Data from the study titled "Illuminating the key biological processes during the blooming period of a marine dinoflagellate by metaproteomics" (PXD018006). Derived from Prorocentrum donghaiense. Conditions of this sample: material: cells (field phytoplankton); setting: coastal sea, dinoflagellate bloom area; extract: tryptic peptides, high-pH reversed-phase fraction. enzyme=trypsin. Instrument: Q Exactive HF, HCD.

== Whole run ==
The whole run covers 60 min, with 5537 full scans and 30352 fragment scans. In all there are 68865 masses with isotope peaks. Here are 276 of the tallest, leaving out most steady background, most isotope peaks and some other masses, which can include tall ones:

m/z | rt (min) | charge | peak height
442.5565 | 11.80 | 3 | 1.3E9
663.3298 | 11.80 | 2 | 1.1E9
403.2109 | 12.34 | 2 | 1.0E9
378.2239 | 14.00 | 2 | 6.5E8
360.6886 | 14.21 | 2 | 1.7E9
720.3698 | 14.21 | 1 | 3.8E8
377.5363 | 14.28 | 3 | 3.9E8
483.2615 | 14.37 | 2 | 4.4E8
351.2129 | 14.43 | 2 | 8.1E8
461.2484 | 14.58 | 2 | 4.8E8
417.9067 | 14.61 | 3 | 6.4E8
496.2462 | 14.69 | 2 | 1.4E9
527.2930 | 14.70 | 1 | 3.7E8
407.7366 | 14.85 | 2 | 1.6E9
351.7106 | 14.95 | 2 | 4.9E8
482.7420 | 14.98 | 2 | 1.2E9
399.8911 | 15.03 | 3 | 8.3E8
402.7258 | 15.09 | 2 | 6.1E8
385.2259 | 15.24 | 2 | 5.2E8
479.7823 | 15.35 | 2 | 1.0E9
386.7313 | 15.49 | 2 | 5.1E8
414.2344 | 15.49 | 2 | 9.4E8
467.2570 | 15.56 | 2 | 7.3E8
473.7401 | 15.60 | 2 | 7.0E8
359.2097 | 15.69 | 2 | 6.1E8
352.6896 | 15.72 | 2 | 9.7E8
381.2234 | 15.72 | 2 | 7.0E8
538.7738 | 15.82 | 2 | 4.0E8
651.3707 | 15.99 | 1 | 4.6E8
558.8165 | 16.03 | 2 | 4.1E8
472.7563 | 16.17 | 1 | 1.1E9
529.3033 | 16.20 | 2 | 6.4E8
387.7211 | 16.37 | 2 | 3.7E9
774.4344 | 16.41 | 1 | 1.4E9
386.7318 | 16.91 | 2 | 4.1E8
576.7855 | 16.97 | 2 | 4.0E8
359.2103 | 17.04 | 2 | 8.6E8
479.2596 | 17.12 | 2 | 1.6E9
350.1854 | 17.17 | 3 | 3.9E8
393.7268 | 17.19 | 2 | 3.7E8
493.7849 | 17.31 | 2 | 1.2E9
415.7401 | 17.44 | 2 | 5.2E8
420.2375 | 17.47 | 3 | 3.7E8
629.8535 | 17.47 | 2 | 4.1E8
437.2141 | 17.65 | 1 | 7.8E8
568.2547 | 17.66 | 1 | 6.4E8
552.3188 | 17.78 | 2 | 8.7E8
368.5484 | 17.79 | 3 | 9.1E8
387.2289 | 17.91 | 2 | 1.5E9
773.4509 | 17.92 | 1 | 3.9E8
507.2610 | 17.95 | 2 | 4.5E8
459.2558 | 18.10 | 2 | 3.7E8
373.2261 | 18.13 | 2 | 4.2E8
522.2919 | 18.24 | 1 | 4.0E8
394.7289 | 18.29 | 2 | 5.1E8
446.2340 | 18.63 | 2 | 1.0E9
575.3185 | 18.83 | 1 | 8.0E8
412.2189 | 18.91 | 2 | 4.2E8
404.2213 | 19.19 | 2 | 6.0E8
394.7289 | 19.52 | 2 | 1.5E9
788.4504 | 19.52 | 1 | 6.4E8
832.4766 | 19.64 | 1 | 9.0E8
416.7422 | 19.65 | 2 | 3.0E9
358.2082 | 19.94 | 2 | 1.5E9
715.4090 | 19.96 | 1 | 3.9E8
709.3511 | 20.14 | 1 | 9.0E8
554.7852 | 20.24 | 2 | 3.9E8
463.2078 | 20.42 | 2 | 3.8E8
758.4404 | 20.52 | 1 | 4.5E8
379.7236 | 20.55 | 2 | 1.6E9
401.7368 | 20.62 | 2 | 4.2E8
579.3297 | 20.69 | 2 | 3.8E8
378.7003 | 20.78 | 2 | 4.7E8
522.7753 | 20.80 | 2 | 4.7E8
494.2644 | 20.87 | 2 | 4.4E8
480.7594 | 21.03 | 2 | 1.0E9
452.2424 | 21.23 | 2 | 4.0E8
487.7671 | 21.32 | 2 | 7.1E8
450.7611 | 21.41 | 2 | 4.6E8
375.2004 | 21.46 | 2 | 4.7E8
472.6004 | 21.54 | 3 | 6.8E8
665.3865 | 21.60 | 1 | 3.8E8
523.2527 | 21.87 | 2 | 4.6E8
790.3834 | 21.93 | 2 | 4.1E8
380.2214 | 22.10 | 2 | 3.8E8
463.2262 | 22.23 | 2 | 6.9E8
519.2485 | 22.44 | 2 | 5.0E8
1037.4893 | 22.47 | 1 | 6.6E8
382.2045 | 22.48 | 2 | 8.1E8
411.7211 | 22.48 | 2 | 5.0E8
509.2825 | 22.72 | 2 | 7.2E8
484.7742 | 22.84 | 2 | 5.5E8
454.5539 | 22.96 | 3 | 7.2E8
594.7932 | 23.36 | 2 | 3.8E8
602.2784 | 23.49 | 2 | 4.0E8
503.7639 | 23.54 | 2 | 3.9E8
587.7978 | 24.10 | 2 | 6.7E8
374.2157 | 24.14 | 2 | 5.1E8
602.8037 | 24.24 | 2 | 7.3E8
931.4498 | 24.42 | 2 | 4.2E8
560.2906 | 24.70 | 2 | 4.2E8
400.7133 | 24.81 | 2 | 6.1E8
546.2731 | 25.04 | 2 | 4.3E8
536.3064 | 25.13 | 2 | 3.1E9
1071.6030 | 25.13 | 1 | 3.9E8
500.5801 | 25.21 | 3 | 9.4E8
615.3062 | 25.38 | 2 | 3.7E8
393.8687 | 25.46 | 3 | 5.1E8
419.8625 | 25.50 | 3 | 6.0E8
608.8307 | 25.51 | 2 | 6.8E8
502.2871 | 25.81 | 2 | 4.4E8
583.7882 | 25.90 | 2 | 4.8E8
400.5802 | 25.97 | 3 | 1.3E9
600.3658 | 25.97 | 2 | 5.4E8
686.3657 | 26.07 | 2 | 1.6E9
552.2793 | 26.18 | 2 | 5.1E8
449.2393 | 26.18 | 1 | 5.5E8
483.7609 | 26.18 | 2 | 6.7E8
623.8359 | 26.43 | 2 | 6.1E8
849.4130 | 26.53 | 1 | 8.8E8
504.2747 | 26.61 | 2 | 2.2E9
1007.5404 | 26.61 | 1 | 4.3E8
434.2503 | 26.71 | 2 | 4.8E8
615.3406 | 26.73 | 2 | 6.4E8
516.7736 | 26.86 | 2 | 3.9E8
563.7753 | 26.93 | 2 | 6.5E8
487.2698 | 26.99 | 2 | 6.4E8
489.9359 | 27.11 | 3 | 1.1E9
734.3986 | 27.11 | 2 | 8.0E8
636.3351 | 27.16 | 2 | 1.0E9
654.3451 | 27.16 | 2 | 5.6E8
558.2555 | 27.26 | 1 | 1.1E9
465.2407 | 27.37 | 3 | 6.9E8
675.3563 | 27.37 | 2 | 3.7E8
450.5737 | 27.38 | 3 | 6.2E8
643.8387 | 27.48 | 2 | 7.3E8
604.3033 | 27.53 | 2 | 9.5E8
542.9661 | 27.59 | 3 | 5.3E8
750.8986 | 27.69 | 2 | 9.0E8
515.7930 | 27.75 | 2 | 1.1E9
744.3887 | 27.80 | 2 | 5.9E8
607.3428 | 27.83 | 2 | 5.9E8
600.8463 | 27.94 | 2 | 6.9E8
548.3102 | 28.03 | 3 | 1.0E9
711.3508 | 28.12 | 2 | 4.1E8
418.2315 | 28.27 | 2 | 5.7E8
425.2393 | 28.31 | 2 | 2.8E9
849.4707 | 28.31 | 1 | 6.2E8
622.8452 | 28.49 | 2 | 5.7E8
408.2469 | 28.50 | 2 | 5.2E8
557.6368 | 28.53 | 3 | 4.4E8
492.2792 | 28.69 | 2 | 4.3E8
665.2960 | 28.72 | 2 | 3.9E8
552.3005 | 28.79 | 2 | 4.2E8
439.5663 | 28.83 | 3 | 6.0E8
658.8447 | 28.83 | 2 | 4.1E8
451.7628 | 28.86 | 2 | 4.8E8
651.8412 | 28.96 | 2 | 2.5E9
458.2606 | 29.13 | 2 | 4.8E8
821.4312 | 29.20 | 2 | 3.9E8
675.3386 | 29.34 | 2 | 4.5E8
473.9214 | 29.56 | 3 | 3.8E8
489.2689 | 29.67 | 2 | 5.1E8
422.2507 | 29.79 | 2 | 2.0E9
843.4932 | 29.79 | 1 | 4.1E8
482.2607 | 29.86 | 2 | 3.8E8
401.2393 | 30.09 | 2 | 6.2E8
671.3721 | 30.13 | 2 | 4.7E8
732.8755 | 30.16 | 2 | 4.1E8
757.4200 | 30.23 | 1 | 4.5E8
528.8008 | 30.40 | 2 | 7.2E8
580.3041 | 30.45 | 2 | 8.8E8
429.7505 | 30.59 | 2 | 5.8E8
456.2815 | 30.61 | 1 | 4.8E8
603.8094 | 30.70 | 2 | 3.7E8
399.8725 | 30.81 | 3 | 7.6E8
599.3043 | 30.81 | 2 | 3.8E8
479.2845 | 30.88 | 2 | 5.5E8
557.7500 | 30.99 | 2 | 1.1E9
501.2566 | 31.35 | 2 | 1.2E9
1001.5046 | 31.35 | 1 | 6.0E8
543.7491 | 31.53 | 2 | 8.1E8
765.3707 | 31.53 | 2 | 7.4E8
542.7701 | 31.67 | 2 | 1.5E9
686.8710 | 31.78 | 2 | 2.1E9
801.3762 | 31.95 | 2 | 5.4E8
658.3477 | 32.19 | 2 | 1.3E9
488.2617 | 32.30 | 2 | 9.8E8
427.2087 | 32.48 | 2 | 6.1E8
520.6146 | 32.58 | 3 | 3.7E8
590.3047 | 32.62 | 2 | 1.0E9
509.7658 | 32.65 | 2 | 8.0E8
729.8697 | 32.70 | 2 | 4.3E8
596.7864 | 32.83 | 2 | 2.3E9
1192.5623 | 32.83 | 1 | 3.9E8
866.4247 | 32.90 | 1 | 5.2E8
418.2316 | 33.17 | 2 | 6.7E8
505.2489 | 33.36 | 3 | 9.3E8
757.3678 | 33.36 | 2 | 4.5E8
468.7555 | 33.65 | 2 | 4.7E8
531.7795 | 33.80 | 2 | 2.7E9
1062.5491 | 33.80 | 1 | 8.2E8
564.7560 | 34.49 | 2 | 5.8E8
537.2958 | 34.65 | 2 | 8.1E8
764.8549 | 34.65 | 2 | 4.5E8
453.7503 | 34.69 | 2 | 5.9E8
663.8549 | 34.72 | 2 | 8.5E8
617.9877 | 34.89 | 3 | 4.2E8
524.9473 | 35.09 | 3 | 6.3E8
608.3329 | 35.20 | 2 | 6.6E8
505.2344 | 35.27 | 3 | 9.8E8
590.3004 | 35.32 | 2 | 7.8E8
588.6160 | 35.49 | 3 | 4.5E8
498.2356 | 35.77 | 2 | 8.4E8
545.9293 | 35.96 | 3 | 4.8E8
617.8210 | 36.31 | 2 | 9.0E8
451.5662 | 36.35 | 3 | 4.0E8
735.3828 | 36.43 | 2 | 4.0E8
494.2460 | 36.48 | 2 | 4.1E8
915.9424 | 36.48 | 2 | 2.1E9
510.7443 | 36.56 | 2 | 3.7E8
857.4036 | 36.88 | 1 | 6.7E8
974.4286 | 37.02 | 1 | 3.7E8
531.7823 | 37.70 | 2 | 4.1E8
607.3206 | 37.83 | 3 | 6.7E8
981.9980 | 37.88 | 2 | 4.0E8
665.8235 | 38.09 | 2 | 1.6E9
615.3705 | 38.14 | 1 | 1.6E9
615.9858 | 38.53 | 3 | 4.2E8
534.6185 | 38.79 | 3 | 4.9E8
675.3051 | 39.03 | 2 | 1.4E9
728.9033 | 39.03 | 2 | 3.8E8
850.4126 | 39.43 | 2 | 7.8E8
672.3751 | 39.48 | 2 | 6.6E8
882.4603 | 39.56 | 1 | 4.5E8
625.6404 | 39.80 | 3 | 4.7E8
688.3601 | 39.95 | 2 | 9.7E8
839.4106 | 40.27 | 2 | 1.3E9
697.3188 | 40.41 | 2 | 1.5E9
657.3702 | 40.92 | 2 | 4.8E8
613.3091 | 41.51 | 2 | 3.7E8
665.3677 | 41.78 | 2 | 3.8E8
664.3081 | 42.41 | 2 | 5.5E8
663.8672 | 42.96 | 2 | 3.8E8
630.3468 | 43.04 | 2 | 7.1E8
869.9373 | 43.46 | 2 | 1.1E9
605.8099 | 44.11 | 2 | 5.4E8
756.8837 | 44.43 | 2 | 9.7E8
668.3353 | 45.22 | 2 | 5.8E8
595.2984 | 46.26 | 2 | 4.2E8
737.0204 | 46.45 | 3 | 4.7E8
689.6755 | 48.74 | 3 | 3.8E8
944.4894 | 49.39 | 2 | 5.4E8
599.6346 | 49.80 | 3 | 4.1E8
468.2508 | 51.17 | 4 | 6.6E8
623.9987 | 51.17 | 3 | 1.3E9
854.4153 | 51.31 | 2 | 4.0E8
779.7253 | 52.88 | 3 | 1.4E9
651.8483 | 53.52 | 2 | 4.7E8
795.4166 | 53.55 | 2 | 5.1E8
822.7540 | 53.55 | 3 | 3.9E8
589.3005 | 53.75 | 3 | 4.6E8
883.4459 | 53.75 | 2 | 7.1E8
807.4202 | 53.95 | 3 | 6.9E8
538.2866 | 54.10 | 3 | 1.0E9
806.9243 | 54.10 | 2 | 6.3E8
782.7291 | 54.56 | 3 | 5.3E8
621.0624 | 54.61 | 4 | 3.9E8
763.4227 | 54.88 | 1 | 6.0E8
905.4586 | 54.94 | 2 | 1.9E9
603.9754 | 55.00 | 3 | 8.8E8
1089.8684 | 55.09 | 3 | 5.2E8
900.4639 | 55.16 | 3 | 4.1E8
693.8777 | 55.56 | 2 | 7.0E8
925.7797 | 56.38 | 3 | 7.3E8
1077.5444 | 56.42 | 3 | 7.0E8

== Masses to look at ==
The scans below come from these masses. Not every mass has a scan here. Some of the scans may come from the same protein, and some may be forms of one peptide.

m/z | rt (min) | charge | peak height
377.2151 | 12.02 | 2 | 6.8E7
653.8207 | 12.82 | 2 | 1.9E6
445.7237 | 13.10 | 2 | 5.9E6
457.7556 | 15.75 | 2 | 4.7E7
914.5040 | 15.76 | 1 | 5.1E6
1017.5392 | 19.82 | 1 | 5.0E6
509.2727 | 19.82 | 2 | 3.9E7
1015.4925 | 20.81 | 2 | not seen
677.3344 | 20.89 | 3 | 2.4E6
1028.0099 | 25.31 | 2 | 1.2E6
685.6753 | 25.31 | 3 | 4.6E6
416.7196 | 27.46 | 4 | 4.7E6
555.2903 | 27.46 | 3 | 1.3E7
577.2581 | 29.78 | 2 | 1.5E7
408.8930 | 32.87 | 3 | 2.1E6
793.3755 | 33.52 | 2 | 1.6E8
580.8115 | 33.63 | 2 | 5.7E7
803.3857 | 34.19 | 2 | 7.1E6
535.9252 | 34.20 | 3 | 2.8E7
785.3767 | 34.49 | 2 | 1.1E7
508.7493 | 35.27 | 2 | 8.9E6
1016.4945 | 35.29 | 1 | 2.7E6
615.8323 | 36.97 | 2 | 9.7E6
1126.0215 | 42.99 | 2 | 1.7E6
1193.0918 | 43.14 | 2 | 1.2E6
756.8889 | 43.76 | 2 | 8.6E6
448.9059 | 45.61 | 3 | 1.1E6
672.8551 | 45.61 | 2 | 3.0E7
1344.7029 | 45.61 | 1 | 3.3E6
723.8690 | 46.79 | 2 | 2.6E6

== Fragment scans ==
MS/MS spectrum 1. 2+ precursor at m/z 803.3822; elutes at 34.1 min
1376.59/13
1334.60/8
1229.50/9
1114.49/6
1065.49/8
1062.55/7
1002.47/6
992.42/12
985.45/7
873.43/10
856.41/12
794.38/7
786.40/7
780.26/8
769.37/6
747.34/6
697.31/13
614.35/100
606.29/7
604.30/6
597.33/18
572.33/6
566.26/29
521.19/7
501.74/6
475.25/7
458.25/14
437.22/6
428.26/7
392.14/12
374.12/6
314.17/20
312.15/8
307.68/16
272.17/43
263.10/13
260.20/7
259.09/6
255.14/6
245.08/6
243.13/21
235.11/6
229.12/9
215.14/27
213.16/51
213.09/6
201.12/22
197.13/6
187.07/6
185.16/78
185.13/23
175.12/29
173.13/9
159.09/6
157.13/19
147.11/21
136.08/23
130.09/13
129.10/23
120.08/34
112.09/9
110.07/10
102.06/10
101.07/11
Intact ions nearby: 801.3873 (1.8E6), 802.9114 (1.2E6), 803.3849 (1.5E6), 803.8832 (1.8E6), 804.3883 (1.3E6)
Candidate peptides:
1. LVFDEESGDWRPR - 0.90
From: Ribosome biogenesis regulatory protein (PCOR1329_LOCUS67262, A0ABN9WGY4, Prorocentrum cordatum)
Annotated peaks: 614.35 y4, 185.16 a2, 213.16 b2, 272.17 y2, 120.08 Imm-F, 175.12 y1, 566.26 y9²⁺, 597.33 y4-NH3, 1376.59 y11-NH3, 697.31 y11²⁺, 263.10 internal FD, 856.41 y7-NH3, 992.42 b9, 392.14 internal FDE, 873.43 y7, 102.06 Imm-E, 112.09 Imm-R-NH3, 1334.60 b11, 985.45 y8-NH3, 475.25 b4, 786.40 y6, 521.19 internal FDEE, 794.38 precursor-H2O²⁺, 437.22 y7²⁺, 255.14 y2-NH3, 501.74 y8²⁺, 374.12 internal DEE, 769.37 y6-NH3, 159.09 Imm-W, 604.30 b5, 259.09 internal EE, 245.08 internal DE, 1114.49 y9-NH3, 1002.47 y8, 235.11 internal FD-CO

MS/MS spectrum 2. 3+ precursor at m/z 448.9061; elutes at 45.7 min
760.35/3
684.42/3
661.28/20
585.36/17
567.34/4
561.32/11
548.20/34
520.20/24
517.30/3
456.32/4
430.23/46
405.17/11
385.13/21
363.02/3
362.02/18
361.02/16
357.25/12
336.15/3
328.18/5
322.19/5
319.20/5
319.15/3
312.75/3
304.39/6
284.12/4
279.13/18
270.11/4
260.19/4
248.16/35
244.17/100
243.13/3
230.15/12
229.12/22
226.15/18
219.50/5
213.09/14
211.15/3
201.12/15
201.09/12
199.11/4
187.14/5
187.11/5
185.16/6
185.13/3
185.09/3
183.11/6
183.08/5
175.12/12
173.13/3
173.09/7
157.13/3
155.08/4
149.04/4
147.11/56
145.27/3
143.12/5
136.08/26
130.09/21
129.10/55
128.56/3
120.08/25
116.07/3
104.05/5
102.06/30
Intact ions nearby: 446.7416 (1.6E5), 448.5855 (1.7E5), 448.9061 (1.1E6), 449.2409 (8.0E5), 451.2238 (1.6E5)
Candidate peptides:
1. DPDGYLVEVLPK - 0.99
From: lactoylglutathione lyase (PCOR1329_LOCUS42326, A0ABN9TU07, Prorocentrum cordatum)
Annotated peaks: 244.17 y2, 147.11 y1, 129.10 y1-H2O, 548.20 b5, 102.06 Imm-E, 136.08 Imm-Y, 520.20 a5, 385.13 b4, 130.09 y1-NH3, 661.28 b6, 226.15 y2-H2O, 585.36 y5, 213.09 b2, 357.25 y3, 328.18 internal VEV, 270.11 internal PDG, 456.32 y4, 567.34 y5-H2O, 684.42 y6, 185.09 a2, 760.35 b7

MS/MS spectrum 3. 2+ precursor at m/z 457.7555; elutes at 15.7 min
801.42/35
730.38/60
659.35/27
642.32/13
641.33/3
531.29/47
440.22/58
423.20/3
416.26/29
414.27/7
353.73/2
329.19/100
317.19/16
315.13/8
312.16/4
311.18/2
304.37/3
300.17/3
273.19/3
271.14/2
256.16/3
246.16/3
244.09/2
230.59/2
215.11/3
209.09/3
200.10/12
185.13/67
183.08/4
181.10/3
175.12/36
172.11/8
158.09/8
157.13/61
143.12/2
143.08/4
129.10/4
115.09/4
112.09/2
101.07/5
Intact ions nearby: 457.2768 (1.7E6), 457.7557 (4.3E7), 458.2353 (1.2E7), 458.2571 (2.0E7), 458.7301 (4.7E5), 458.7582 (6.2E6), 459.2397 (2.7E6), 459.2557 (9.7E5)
Candidate peptides:
1. LAAQDVAAR - 0.99
From: 40S ribosomal protein S14 (PMIC02512_LOCUS3361, A0A7S2TE62, Prorocentrum micans)
Annotated peaks: 185.13 b2, 157.13 a2, 730.38 y7, 531.29 y5, 175.12 y1, 801.42 y8, 416.26 y4, 659.35 y6, 317.19 y3, 642.32 y6-NH3, 200.10 internal AQ, 172.11 internal AQ-CO, 315.13 internal AQD, 158.09 y1-NH3, 101.07 Imm-Q, 115.09 internal AA-CO, 143.08 internal AA, 246.16 y2, 641.33 y6-H2O, 300.17 y3-NH3, 256.16 b3, 112.09 Imm-R-NH3, 244.09 internal QD

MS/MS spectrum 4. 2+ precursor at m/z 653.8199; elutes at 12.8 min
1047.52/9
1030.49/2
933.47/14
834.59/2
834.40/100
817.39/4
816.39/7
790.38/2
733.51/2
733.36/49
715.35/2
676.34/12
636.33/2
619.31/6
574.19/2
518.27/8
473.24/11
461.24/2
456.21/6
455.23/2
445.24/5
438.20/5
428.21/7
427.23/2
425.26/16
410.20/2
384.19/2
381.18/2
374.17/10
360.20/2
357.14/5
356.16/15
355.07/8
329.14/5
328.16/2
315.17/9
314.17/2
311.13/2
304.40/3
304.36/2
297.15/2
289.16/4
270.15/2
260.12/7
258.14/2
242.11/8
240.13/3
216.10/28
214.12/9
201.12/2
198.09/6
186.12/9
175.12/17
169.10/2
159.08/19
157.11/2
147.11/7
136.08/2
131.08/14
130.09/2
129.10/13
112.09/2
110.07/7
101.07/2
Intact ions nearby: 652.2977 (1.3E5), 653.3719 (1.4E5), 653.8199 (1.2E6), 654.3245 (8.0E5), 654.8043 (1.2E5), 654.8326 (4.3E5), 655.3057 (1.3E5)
Candidate peptides:
1. SATNVTGGTGTAGGR - 0.99
From: CSD domain-containing protein (PCOR1329_LOCUS46851, A0ABN9UET5, Prorocentrum cordatum)
Annotated peaks: 834.40 y10, 733.36 y9, 216.10 internal TN, 159.08 b2, 175.12 y1, 356.16 b4-H2O, 933.47 y11, 131.08 a2, 676.34 y8, 473.24 b5, 374.17 b4, 186.12 internal NV-CO, 315.17 internal TNV, 214.12 internal NV, 1047.52 y12, 242.11 b3-H2O, 518.27 y6, 260.12 b3, 816.39 y10-H2O, 456.21 b5-NH3, 198.09 internal TN-H2O, 619.31 y7, 357.14 b4-NH3, 445.24 a5, 817.39 y10-NH3, 289.16 y3, 240.13 internal VTG-H2O, 461.24 y5, 455.23 b5-H2O, 360.20 y4, 1030.49 y12-NH3, 297.15 internal TNV-H2O, 112.09 Imm-R-NH3, 715.35 y9-H2O, 258.14 internal VTG, 201.12 internal VT, 157.11 y1-H2O

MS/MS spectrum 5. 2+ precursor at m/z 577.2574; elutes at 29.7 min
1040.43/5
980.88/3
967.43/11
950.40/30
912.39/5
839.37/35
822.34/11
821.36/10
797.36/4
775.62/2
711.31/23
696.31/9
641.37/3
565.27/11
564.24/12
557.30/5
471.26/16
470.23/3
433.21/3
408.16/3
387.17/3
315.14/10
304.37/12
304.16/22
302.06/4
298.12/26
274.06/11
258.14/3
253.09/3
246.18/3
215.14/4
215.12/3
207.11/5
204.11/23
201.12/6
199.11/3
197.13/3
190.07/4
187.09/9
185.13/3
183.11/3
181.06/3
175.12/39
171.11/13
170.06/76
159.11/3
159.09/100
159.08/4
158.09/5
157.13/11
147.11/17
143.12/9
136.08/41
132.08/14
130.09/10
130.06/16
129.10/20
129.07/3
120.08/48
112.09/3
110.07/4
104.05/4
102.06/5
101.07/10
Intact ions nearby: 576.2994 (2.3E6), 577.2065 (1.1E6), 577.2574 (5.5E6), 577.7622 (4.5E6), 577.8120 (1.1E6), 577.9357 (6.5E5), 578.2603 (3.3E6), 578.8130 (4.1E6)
Candidate peptides:
1. WQQFMEER - 0.99
From: Ribosome biogenesis regulatory protein (PCOR1329_LOCUS67262, A0ABN9WGY4, Prorocentrum cordatum)
Annotated peaks: 159.09 Imm-W, 120.08 Imm-F, 175.12 y1, 839.37 y6, 950.40 y7-NH3, 298.12 b2-NH3, 711.31 y5, 304.16 y2, 564.24 y4, 967.43 y7, 822.34 y6-NH3, 821.36 y6-H2O, 315.14 b2, 101.07 Imm-Q, 102.06 Imm-E, 158.09 y1-NH3, 104.05 Imm-M, 112.09 Imm-R-NH3, 433.21 y3, 408.16 internal FME

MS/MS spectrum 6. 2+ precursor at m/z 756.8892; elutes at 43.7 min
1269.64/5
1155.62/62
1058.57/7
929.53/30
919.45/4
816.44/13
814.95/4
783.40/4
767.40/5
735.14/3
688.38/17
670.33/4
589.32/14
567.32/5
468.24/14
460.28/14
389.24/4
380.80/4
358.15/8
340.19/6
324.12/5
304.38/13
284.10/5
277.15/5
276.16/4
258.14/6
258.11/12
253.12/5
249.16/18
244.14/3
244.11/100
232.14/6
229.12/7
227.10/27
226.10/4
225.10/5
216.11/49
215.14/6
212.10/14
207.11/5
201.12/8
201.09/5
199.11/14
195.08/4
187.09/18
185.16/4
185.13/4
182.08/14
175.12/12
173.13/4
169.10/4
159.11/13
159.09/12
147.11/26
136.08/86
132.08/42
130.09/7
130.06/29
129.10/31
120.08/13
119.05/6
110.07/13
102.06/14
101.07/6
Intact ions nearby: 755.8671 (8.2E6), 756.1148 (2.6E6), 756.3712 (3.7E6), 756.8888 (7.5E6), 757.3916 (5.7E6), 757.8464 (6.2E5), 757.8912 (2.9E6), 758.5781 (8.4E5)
Candidate peptides:
1. GWNPELQVEALEK - 0.99
From: Ubiquitin-activating enzyme E1 C-terminal domain-containing protein (PCOR1329_LOCUS37864, A0ABN9TCU8, Prorocentrum cordatum)
Annotated peaks: 244.11 b2, 1155.62 y10, 216.11 a2, 129.10 y1-H2O, 929.53 y8, 227.10 internal PE, 147.11 y1, 688.38 y6, 460.28 y4, 589.32 y5, 102.06 Imm-E, 468.24 internal PELQ, 199.11 internal PE-CO, 212.10 internal NP, 816.44 y7, 159.09 Imm-W, 358.15 b3, 201.12 internal VE-CO, 229.12 internal VE, 1058.57 y9, 130.09 y1-NH3, 340.19 internal PEL, 101.07 Imm-Q, 258.14 y2-H2O, 567.32 internal PELQV, 201.09 internal EA, 276.16 y2, 226.10 b2-H2O, 389.24 y3, 185.13 internal AL

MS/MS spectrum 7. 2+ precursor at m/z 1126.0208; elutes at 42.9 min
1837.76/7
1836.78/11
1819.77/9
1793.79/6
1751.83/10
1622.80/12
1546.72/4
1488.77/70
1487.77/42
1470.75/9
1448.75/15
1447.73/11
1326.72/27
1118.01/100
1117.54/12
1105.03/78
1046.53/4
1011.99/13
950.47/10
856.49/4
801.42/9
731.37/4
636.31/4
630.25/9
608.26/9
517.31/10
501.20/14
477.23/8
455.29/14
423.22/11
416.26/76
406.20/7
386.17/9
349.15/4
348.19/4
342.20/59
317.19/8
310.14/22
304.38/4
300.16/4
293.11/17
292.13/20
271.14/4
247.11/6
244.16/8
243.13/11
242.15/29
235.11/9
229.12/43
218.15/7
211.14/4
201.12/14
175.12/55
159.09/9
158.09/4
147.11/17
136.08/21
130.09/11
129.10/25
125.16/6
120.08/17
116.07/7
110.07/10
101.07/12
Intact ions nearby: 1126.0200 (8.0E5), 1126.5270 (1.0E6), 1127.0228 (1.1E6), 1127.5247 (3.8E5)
Candidate peptides:
1. [Carbamyl]-ADRDESSPYAAMLAAQDVAAR - 0.35
From: 40S ribosomal protein S14 (PMIC02512_LOCUS3361, A0A7S2TE62, Prorocentrum micans), if the peptide is right
Annotated peaks: 416.26 y4, 175.12 y1, 136.08 Imm-Y, 501.20 b4, 101.07 Imm-Q, 1447.73 y14, 801.42 y8, 630.25 b5, 317.19 y3, 158.09 y1-NH3, 300.16 y3-NH3

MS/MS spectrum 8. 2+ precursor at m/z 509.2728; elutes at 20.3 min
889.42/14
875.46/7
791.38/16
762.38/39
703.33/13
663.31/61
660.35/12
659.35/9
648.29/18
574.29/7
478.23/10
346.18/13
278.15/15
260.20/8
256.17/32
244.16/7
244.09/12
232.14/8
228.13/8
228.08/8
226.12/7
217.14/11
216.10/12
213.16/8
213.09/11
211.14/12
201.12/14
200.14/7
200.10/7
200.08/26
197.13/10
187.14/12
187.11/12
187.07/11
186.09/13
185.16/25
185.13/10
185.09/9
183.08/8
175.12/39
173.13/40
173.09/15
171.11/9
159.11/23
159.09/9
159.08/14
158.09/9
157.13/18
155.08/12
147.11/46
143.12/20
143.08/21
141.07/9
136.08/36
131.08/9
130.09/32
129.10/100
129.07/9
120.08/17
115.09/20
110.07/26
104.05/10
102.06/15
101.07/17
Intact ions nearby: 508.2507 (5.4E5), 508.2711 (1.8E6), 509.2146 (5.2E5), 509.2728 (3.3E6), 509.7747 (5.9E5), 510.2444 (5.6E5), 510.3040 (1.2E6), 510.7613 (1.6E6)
Candidate peptides:
1. AAIVGQAEMK - 0.99
From: Mg-protoporphyrin IX chelatase (PCOR1329_LOCUS38964, A0ABN9TGR0, Prorocentrum cordatum)
Annotated peaks: 129.10 y1-H2O, 663.31 y6, 147.11 y1, 762.38 y7, 130.09 y1-NH3, 256.17 b3, 143.08 b2, 115.09 a2, 101.07 Imm-Q, 102.06 Imm-E, 278.15 y2, 104.05 Imm-M, 478.23 y4, 875.46 y8

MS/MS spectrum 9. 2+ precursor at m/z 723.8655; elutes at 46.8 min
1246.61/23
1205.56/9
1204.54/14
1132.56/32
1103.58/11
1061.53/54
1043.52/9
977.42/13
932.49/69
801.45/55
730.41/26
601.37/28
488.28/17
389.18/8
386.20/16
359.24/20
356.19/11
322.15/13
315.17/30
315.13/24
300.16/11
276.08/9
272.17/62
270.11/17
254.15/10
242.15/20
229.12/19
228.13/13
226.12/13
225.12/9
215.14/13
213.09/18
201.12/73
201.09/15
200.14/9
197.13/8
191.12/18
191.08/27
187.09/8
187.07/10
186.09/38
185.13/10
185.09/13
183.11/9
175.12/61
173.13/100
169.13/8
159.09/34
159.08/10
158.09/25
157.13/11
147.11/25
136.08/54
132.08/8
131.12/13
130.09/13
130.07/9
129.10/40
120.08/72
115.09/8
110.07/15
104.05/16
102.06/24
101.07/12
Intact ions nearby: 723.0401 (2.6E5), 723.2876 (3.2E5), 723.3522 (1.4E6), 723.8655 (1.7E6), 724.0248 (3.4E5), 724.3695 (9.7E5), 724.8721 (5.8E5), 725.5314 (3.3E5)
Candidate peptides:
1. SLNAEMAELEALR - 0.99
From: Uncharacterized protein (PCOR1329_LOCUS43990, A0ABN9U020, Prorocentrum cordatum)
Annotated peaks: 173.13 a2, 201.12 b2, 932.49 y8, 175.12 y1, 801.45 y7, 1061.53 y9, 186.09 internal NA, 1132.56 y10, 315.17 b3, 601.37 y5, 730.41 y6, 158.09 y1-NH3, 102.06 Imm-E, 315.13 internal NAE, 1246.61 y11, 359.24 y3, 488.28 y4, 386.20 b4, 104.05 Imm-M, 201.09 internal AE, 228.13 internal LN, 157.13 internal AL-CO, 185.13 internal AL, 183.11 b2-H2O, 1043.52 y9-H2O, 200.14 internal LN-CO

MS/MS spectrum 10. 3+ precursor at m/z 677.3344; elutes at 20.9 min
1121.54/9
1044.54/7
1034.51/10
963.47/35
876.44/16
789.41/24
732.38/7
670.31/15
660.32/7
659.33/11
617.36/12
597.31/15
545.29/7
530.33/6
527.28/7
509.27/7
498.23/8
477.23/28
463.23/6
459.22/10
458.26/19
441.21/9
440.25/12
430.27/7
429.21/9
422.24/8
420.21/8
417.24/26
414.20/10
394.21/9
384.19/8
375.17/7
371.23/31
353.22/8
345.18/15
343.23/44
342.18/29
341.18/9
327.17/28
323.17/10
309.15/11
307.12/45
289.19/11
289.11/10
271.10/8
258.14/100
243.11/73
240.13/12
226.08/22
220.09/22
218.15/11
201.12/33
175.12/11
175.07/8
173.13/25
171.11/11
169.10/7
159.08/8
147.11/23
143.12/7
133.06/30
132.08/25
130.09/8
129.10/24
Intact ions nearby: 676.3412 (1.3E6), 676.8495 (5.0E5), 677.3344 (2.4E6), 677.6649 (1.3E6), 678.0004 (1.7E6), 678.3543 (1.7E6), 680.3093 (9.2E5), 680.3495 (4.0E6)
Candidate peptides:
1. NQVSSPGPAASASSGDSIGAAAK - 0.75
Annotated peaks: 258.14 internal SIG, 243.11 b2, 963.47 y11, 201.12 y2-NH3, 342.18 b3, 327.17 internal PAAS, 417.24 y5, 129.10 y1-H2O, 789.41 y9, 147.11 y1, 226.08 b2-NH3, 876.44 y10, 670.31 b7, 617.36 y7, 240.13 internal PAA, 289.19 y3, 218.15 y2, 1034.51 y12, 323.17 internal PGPA, 1121.54 y13, 394.21 internal PGPAA, 429.21 b4, 498.23 b5-H2O, 130.09 y1-NH3, 732.38 y8, 530.33 y6

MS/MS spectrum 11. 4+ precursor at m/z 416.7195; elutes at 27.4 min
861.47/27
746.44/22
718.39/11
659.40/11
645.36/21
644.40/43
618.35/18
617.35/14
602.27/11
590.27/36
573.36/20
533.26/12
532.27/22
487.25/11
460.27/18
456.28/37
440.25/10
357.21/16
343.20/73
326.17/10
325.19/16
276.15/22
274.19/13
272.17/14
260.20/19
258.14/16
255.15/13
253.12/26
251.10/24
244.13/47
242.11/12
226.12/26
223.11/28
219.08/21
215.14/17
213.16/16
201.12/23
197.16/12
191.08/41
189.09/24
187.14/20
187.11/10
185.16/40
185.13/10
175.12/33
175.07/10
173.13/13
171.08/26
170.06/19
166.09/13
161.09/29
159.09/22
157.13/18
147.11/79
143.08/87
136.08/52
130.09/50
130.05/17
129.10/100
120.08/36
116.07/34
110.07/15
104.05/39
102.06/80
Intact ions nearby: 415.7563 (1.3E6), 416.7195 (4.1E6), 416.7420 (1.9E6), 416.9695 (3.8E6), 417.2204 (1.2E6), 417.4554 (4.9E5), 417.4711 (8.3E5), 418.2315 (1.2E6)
Candidate peptides:
1. KDVLESMDSGDKVLK - 0.99
From: Mg-protoporphyrin IX chelatase (PCOR1329_LOCUS38964, A0ABN9TGR0, Prorocentrum cordatum)
Annotated peaks: 129.10 y1-H2O, 102.06 Imm-E, 147.11 y1, 343.20 b3, 130.09 y1-NH3, 244.13 b2, 104.05 Imm-M, 456.28 b4, 861.47 y8, 226.12 b2-H2O, 746.44 y7, 260.20 y2, 325.19 b3-H2O, 659.40 y6, 326.17 b3-NH3

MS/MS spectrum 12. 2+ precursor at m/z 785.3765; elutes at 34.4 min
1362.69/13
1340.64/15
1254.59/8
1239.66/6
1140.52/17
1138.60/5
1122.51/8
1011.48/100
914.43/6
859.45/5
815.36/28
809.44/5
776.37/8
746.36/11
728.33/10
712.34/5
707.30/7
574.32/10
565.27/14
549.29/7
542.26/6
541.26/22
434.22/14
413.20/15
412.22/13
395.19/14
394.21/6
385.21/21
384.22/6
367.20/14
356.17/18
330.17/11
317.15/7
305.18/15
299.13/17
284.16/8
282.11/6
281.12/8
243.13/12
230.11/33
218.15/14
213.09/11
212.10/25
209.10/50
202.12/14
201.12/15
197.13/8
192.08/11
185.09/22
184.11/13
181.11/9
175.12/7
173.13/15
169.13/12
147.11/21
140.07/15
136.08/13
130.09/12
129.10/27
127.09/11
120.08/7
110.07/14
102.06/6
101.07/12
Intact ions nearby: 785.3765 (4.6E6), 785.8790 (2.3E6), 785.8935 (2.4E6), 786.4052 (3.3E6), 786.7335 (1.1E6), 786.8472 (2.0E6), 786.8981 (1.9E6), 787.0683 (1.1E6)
Candidate peptides:
1. QTSLEPVSYMESAK - 0.99
From: Mitochondrial carrier protein (PCOR1329_LOCUS81173, A0ABN9Y2V0, Prorocentrum cordatum)
Annotated peaks: 1011.48 y9, 230.11 b2, 815.36 y7, 129.10 y1-H2O, 212.10 b2-H2O, 541.26 b5-H2O, 147.11 y1, 299.13 b3-H2O, 1140.52 y10, 413.20 b4-NH3, 1340.64 y12, 305.18 y3, 201.12 y2-NH3, 202.12 a2, 565.27 y5, 434.22 y4, 218.15 y2, 136.08 Imm-Y, 412.22 b4-H2O, 243.13 internal LE, 169.13 internal PV-CO, 101.07 a1, 130.09 y1-NH3, 213.09 b2-NH3, 728.33 y6, 197.13 internal PV, 284.16 internal PVS, 776.37 precursor-H2O²⁺, 1122.51 y10-H2O, 317.15 b3, 707.30 internal PVSYME, 102.06 Imm-E, 914.43 y8, 712.34 y13-H2O²⁺

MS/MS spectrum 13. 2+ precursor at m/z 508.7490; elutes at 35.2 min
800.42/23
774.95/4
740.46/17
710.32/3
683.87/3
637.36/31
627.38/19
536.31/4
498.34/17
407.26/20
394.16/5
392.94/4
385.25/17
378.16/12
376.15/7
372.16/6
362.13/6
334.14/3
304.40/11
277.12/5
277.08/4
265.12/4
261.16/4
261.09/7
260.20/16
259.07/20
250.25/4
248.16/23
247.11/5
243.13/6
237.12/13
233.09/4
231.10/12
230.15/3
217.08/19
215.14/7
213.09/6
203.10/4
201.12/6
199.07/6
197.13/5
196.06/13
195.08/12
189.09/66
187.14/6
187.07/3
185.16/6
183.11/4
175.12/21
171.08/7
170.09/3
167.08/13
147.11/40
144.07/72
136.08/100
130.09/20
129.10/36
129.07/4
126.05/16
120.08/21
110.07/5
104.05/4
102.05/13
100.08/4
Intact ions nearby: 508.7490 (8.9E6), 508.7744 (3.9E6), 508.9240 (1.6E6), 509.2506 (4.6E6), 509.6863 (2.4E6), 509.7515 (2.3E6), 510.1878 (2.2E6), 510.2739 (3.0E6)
Candidate peptides:
1. DTYTEFLK - 0.95
From: Cyclic nucleotide-binding domain-containing protein (PCOR1329_LOCUS13697, A0ABN9QP78, Prorocentrum cordatum)
Annotated peaks: 136.08 Imm-Y, 189.09 a2, 147.11 y1, 129.10 y1-H2O, 637.36 y5, 800.42 y6, 120.08 Imm-F, 130.09 y1-NH3, 407.26 y3, 217.08 b2, 260.20 y2, 102.05 Imm-E, 237.12 internal TY-CO, 378.16 internal TEF, 231.10 internal TE, 376.15 internal YTE-H2O, 213.09 internal TE-H2O, 362.13 b3-H2O, 199.07 b2-H2O, 394.16 internal YTE, 277.12 internal EF, 247.11 internal TY-H2O, 261.16 internal FL, 536.31 y4, 203.10 internal TE-CO, 265.12 internal TY

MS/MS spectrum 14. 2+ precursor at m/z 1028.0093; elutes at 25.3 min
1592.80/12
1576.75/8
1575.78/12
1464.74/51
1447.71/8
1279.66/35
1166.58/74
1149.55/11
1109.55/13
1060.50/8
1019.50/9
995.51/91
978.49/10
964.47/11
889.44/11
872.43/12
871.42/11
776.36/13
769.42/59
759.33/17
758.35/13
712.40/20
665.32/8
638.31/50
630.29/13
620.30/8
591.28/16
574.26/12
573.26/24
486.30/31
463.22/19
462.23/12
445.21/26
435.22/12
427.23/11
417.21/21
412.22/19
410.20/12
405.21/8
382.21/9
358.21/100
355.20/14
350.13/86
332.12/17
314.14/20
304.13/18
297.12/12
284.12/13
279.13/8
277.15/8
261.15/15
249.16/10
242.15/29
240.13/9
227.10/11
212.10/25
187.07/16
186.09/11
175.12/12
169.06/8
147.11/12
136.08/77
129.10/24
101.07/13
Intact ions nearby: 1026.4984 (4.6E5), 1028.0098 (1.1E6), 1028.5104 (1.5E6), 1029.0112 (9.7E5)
Candidate peptides:
1. EGYLQGQIGNPEGPEKPNK - 0.99
From: fructose-bisphosphate aldolase (PCOR1329_LOCUS72216, A0ABN9X038, Prorocentrum cordatum)
Annotated peaks: 358.21 y3, 995.51 y9, 350.13 b3, 136.08 Imm-Y, 1166.58 y11, 769.42 y7, 1464.74 y14, 638.31 internal PEGPEK, 1279.66 y12, 486.30 y4, 242.15 internal LQ, 445.21 b4-H2O, 212.10 internal NP, 129.10 y1-H2O, 573.26 b5-H2O, 314.14 internal QGQ, 712.40 y6, 412.22 internal GPEK, 463.22 b4, 332.12 b3-H2O, 759.33 b7-NH3, 591.28 b5, 187.07 b2, 261.15 y2, 355.20 internal PEK, 758.35 b7-H2O, 284.12 internal PEG, 776.36 b7, 101.07 Imm-Q, 1109.55 y10, 630.29 b6-H2O, 435.22 a4, 147.11 y1, 872.43 b8-H2O M+1, 462.23 internal GYLQ, 1592.80 y15, 1575.78 y15-NH3, 889.44 b8, 186.09 internal QG, 227.10 internal PE, 871.42 b8-H2O, 427.23 internal LQGQ, 1149.55 y11-NH3, 249.16 internal YL-CO, 978.49 y9-NH3, 1019.50 precursor-NH3²⁺, 382.21 internal IGNP, 169.06 b2-H2O, 1447.71 y14-NH3, 277.15 internal YL, 1060.50 b10, 405.21 internal YLQ

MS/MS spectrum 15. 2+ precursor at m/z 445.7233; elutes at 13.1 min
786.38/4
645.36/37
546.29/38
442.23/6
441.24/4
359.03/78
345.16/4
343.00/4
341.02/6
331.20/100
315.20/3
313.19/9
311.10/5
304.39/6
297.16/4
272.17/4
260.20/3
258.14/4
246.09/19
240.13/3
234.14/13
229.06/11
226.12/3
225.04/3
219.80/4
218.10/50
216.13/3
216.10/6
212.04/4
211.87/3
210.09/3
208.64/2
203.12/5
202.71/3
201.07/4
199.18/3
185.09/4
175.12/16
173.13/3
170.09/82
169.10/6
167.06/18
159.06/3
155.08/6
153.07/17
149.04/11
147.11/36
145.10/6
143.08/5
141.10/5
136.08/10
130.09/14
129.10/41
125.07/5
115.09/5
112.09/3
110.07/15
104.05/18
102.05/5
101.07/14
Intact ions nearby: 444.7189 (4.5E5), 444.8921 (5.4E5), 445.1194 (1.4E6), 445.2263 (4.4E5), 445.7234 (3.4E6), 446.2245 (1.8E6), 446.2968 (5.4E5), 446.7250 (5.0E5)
Candidate peptides:
1. NMVSQPSK - 0.80
From: Uncharacterized protein (PCOR1329_LOCUS21066, A0ABN9RJE0, Prorocentrum cordatum), if the peptide is right
Annotated peaks: 331.20 y3, 218.10 a2, 129.10 y1-H2O, 546.29 y5, 645.36 y6, 147.11 y1, 246.09 b2, 104.05 Imm-M, 101.07 Imm-Q, 130.09 y1-NH3, 234.14 y2, 229.06 b2-NH3, 313.19 y3-H2O, 442.23 y4-NH3, 216.10 internal SQ, 345.16 b3, 441.24 y4-H2O, 185.09 internal PS, 226.12 internal QP, 216.13 y2-H2O

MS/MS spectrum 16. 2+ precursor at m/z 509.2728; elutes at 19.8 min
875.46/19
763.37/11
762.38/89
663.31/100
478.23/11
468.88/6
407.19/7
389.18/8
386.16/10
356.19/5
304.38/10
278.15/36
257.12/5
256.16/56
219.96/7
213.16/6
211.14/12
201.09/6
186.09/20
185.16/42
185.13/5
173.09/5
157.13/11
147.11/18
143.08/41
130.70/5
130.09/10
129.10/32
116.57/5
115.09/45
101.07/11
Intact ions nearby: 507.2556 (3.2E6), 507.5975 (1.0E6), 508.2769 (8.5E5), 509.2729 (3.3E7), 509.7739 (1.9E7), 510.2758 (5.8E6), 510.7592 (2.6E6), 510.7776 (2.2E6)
The same precursor as scan 8. The peaks in common include that scan's b2, b3, y1, y2, y4, y6, y7 and y8.
Candidate peptides:
1. AAIVGQAEMK - 0.99
From: Mg-protoporphyrin IX chelatase (PCOR1329_LOCUS38964, A0ABN9TGR0, Prorocentrum cordatum)
Annotated peaks: 663.31 y6, 762.38 y7, 256.16 b3, 115.09 a2, 185.16 internal IV-CO, 143.08 b2, 278.15 y2, 129.10 y1-H2O, 186.09 internal GQ, 875.46 y8, 147.11 y1, 478.23 y4, 157.13 internal AI-CO, 101.07 Imm-Q, 130.09 y1-NH3, 386.16 internal GQAE, 389.18 y3-H2O, 407.19 y3, 213.16 internal IV, 201.09 internal AE, 257.12 internal GQA, 173.09 internal AE-CO, 185.13 internal AI, 356.19 internal VGQA

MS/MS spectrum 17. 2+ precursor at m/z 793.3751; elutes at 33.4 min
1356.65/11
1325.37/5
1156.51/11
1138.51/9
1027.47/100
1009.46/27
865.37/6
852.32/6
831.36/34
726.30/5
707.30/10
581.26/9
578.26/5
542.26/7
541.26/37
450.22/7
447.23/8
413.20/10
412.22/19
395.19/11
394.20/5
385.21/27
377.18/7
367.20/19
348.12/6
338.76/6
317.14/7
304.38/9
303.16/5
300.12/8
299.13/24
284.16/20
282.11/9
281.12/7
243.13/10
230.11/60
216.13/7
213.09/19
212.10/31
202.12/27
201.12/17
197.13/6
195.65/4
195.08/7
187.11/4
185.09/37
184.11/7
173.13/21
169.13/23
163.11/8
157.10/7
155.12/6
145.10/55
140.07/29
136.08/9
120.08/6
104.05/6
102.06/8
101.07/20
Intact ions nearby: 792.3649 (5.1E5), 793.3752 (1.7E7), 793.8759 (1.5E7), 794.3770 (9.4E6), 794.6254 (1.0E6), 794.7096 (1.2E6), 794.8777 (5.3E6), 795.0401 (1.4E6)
Compared with scan 12, this peptide measures about 16.00 Da heavier. The peaks in common include that scan's b2 and b3. Shifted by that mass: scan 12's y5 to 581.26, y7 to 831.36, y9 to 1027.47, y10 to 1156.51, y12 to 1356.65.
Candidate peptides:
1. QTSLEPVSYM[Oxidation]ESAK - 0.90
From: Mitochondrial carrier protein (PCOR1329_LOCUS81173, A0ABN9Y2V0, Prorocentrum cordatum)
Annotated peaks: 1027.47 y9, 230.11 b2, 541.26 b5-H2O, 831.36 y7, 212.10 b2-H2O, 202.12 a2, 1009.46 y9-H2O, 299.13 b3-H2O, 169.13 internal PV-CO, 284.16 internal PVS, 101.07 a1, 412.22 b4-H2O, 213.09 b2-NH3, 201.12 y2-NH3, 1356.65 y12, 1156.51 y10, 413.20 b4-NH3, 243.13 internal LE, 1138.51 y10-H2O, 136.08 Imm-Y, 581.26 y5, 447.23 internal PVSY, 300.12 b3-NH3, 102.06 Imm-E, 317.14 b3, 197.13 internal PV, 104.05 Imm-M, 187.11 internal VS

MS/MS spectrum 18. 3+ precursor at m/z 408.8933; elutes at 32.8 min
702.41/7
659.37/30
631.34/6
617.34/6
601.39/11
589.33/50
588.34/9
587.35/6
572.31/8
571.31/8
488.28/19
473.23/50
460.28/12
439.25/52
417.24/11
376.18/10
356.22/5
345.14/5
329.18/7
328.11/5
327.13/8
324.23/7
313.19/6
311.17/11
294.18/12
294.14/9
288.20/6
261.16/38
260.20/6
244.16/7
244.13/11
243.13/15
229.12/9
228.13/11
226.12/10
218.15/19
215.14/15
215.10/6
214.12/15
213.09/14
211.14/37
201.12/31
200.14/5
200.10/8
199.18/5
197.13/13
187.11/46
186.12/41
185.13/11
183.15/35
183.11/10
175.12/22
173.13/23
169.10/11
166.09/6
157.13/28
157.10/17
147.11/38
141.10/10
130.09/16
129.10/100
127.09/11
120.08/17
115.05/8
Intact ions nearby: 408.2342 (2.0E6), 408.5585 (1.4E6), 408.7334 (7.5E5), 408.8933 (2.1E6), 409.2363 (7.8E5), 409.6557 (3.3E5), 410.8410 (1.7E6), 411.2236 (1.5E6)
Candidate peptides:
1. NVPLIDVPDNK isolated at M+1 - 0.99
From: 40S ribosomal protein S12 (PCOR1329_LOCUS33284, A0ABN9SWL0, Prorocentrum cordatum)
Annotated peaks: 129.10 y1-H2O, 439.25 internal PLID, 473.23 y4, 186.12 a2, 147.11 y1, 261.16 y2, 130.09 y1-NH3, 214.12 b2, 311.17 b3, 244.13 y2-NH3, 376.18 y3, 294.14 b3-NH3, 327.13 internal PDN, 572.31 y5, 324.23 internal PLI

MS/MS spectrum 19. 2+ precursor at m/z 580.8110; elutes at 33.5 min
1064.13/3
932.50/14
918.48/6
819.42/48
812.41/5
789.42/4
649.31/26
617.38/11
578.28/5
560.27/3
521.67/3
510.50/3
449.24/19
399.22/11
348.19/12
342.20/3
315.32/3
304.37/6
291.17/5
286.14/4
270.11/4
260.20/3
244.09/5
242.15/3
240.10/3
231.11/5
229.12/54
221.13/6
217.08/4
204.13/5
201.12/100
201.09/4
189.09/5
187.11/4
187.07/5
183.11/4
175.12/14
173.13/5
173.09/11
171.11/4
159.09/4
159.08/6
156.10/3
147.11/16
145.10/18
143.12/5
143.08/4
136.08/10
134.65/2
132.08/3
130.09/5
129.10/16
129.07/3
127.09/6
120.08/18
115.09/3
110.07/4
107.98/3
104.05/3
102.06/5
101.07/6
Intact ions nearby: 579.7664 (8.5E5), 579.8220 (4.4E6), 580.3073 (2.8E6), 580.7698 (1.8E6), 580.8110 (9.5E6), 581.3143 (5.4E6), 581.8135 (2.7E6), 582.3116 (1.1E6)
Candidate peptides: none found

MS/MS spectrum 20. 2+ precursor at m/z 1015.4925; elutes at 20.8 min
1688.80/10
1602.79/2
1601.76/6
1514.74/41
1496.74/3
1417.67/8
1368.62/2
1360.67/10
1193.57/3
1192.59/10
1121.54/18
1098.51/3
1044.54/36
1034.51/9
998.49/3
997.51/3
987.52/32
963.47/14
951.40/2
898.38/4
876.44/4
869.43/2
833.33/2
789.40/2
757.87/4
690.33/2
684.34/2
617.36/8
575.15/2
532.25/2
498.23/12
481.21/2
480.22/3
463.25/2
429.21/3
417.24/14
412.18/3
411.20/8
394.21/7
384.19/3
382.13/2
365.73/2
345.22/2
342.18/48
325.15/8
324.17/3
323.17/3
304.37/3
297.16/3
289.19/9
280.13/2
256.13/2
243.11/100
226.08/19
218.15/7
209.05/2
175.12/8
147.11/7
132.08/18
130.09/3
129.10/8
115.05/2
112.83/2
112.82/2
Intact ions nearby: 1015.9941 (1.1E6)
Candidate peptides:
1. NQVSSPGPAASASSGDSIGAAAK - 0.75
Annotated peaks: 243.11 b2, 342.18 b3, 1514.74 y18, 226.08 b2-NH3, 1121.54 y13, 417.24 y5, 963.47 y11, 498.23 b5-H2O, 1688.80 y20, 1360.67 y16, 1034.51 y12, 289.19 y3, 1417.67 y17, 617.36 y7, 325.15 b3-NH3, 129.10 y1-H2O, 411.20 b4-H2O, 218.15 y2, 394.21 internal PGPAA, 147.11 y1, 1601.76 y19, 876.44 y10, 757.87 y18²⁺, 412.18 b4-NH3, 323.17 internal PGPA, 324.17 b3-H2O, 297.16 internal GPAA, 1496.74 y18-H2O, 130.09 y1-NH3, 429.21 b4, 789.40 y9

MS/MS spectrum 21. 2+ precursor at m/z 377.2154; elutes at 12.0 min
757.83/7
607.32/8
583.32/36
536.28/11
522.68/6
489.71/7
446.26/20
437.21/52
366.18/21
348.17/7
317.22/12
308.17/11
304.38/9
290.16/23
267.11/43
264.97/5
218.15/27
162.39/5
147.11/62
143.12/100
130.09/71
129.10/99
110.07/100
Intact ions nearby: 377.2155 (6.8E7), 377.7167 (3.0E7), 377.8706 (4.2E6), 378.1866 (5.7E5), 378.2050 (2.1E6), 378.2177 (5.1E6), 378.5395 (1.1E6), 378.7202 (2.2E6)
Candidate peptides:
1. GLHEVAK - 0.99
From: 40S ribosomal protein S12 (PCOR1329_LOCUS33284, A0ABN9SWL0, Prorocentrum cordatum)
Annotated peaks: 143.12 a2, 110.07 Imm-H, 129.10 y1-H2O, 130.09 y1-NH3, 147.11 y1, 437.21 b4, 267.11 internal HE, 583.32 y5, 218.15 y2, 290.16 b3-H2O, 366.18 internal HEV, 446.26 y4, 317.22 y3, 308.17 b3, 536.28 b5, 607.32 b6, 348.17 internal HEV-H2O

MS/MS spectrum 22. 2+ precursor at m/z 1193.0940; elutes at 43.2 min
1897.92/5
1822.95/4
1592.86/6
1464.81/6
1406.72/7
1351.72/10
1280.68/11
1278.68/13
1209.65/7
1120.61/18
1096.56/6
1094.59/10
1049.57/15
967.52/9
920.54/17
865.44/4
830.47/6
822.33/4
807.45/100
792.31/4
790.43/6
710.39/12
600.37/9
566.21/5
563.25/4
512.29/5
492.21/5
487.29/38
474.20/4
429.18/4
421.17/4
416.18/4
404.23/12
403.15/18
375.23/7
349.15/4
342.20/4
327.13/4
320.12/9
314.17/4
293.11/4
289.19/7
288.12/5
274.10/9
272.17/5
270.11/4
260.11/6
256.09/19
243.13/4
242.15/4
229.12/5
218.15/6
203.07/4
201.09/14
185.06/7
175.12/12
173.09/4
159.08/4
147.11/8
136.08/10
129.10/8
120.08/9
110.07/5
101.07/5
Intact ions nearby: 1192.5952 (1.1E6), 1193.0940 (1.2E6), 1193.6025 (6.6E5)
Candidate peptides:
1. FGDTAANDGALAALEHTQ[Deamidated]LPTAAK isolated at M+1 - 0.90
From: Mitochondrial carrier protein (PCOR1329_LOCUS81173, A0ABN9Y2V0, Prorocentrum cordatum)
Annotated peaks: 487.29 y5, 256.09 internal GDT-H2O, 1280.68 y12, 1351.72 y13, 274.10 internal GDT, 320.12 b3, 600.37 y6, 967.52 y9, 120.08 Imm-F, 129.10 y1-H2O, 147.11 y1, 1209.65 y11, 289.19 y3, 1464.81 y14, 830.47 y8, 218.15 y2, 1592.86 y16, 1096.56 y10, 492.21 b5, 110.07 Imm-H, 288.12 internal DTA, 421.17 b4, 792.31 b8, 563.25 b6, 242.15 internal GAL, 314.17 internal ALE, 474.20 b5-H2O, 270.11 internal DTA-H2O

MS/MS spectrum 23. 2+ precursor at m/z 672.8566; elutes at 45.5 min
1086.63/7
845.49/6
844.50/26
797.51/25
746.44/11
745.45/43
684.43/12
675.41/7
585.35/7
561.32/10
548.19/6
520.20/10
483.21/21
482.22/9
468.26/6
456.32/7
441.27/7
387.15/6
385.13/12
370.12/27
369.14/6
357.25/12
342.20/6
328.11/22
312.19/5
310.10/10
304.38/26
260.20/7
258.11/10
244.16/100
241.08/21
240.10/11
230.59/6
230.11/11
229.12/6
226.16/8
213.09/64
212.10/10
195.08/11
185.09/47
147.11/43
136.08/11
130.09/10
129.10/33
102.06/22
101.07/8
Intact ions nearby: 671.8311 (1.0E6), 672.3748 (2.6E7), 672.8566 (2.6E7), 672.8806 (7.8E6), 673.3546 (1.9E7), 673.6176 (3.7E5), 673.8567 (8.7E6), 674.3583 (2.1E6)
The same neutral mass as scan 2, at another charge and at about the same time. Shared peaks include that scan's b4, b5, y1, y2, y3, y4, y5 and y6.
Candidate peptides:
1. DPDGYLVEVLPK - 0.99
From: lactoylglutathione lyase (PCOR1329_LOCUS42326, A0ABN9TU07, Prorocentrum cordatum)
Annotated peaks: 244.16 y2, 213.09 b2, 185.09 a2, 147.11 y1, 129.10 y1-H2O, 797.51 y7, 328.11 b3, 102.06 Imm-E, 357.25 y3, 385.13 b4, 684.43 y6, 136.08 Imm-Y, 195.08 b2-H2O, 310.10 b3-H2O, 130.09 y1-NH3, 520.20 a5, 226.16 y2-H2O, 441.27 internal LVEV, 585.35 y5, 456.32 y4, 342.20 internal LVE, 548.19 b5, 229.12 internal VE

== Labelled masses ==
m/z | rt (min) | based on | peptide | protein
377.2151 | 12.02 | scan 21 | GLHEVAK | 40S ribosomal protein S12 (A0ABN9SWL0)
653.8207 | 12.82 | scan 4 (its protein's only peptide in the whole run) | SATNVTGGTGTAGGR | CSD domain-containing protein (A0ABN9UET5) (rests on one peptide)
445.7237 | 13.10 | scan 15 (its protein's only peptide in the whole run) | NMVSQPSK (uncertain) | Uncharacterized protein (A0ABN9RJE0), if the peptide is right (rests on one peptide)
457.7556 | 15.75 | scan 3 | LAAQDVAAR | 40S ribosomal protein S14 (A0A7S2TE62)
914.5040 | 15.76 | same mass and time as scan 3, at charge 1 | LAAQDVAAR | 40S ribosomal protein S14 (A0A7S2TE62)
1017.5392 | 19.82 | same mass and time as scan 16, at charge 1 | AAIVGQAEMK | Mg-protoporphyrin IX chelatase (A0ABN9TGR0)
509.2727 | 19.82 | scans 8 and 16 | AAIVGQAEMK | Mg-protoporphyrin IX chelatase (A0ABN9TGR0)
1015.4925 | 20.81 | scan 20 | NQVSSPGPAASASSGDSIGAAAK (uncertain) | -
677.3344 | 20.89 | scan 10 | NQVSSPGPAASASSGDSIGAAAK (uncertain) | -
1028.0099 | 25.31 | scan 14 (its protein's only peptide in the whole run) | EGYLQGQIGNPEGPEKPNK | fructose-bisphosphate aldolase (A0ABN9X038) (rests on one peptide)
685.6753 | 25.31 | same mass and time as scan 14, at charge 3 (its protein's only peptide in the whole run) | EGYLQGQIGNPEGPEKPNK | fructose-bisphosphate aldolase (A0ABN9X038) (rests on one peptide)
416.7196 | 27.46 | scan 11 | KDVLESMDSGDKVLK | Mg-protoporphyrin IX chelatase (A0ABN9TGR0)
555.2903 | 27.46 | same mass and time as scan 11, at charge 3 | KDVLESMDSGDKVLK | Mg-protoporphyrin IX chelatase (A0ABN9TGR0)
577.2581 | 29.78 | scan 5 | WQQFMEER | Ribosome biogenesis regulatory protein (A0ABN9WGY4)
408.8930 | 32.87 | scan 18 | NVPLIDVPDNK isolated at M+1 | 40S ribosomal protein S12 (A0ABN9SWL0)
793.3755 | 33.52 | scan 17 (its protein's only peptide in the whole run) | QTSLEPVSYM[Oxidation]ESAK | Mitochondrial carrier protein (A0ABN9Y2V0) (rests on one peptide)
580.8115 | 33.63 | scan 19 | unknown | -
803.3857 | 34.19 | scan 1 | LVFDEESGDWRPR | Ribosome biogenesis regulatory protein (A0ABN9WGY4)
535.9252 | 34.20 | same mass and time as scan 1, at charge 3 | LVFDEESGDWRPR | Ribosome biogenesis regulatory protein (A0ABN9WGY4)
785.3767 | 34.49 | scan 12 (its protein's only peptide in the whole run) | QTSLEPVSYMESAK | Mitochondrial carrier protein (A0ABN9Y2V0) (rests on one peptide)
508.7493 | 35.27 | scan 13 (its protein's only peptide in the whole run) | DTYTEFLK | Cyclic nucleotide-binding domain-containing protein (A0ABN9QP78) (rests on one peptide)
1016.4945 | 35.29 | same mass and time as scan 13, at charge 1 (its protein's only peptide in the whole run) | DTYTEFLK | Cyclic nucleotide-binding domain-containing protein (A0ABN9QP78) (rests on one peptide)
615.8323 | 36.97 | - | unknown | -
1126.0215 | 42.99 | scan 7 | [Carbamyl]-ADRDESSPYAAMLAAQDVAAR (only a guess) | 40S ribosomal protein S14 (A0A7S2TE62), if the peptide is right
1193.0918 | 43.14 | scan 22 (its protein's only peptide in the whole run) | FGDTAANDGALAALEHTQ[Deamidated]LPTAAK isolated at M+1 | Mitochondrial carrier protein (A0ABN9Y2V0) (rests on one peptide)
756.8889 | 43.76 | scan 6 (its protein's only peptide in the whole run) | GWNPELQVEALEK | Ubiquitin-activating enzyme E1 C-terminal domain-containing protein (A0ABN9TCU8) (rests on one peptide)
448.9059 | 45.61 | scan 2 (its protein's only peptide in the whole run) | DPDGYLVEVLPK | lactoylglutathione lyase (A0ABN9TU07) (rests on one peptide)
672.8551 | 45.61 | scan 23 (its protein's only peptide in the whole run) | DPDGYLVEVLPK | lactoylglutathione lyase (A0ABN9TU07) (rests on one peptide)
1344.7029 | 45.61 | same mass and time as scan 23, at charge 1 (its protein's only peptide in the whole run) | DPDGYLVEVLPK | lactoylglutathione lyase (A0ABN9TU07) (rests on one peptide)
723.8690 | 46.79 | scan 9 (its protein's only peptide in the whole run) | SLNAEMAELEALR | Uncharacterized protein (A0ABN9U020) (rests on one peptide)

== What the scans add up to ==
- Scans 1 and 5: 2 peptides of Ribosome biogenesis regulatory protein (PCOR1329_LOCUS67262, A0ABN9WGY4, Prorocentrum cordatum). These scans cover residues 686-693 and 703-715 of its 910 residues.
- Scans 8, 11 and 16: 2 peptides of Mg-protoporphyrin IX chelatase (PCOR1329_LOCUS38964, A0ABN9TGR0, Prorocentrum cordatum). These scans cover residues 140-149 and 452-466 of its 474 residues.
- Scans 12, 17 and 22: 2 peptides of Mitochondrial carrier protein (PCOR1329_LOCUS81173, A0ABN9Y2V0, Prorocentrum cordatum). These scans cover residues 90-113 and 228-241 of its 284 residues.
- Scans 18 and 21: 2 peptides of 40S ribosomal protein S12 (PCOR1329_LOCUS33284, A0ABN9SWL0, Prorocentrum cordatum). These scans cover residues 20-26 and 59-69 of its 145 residues.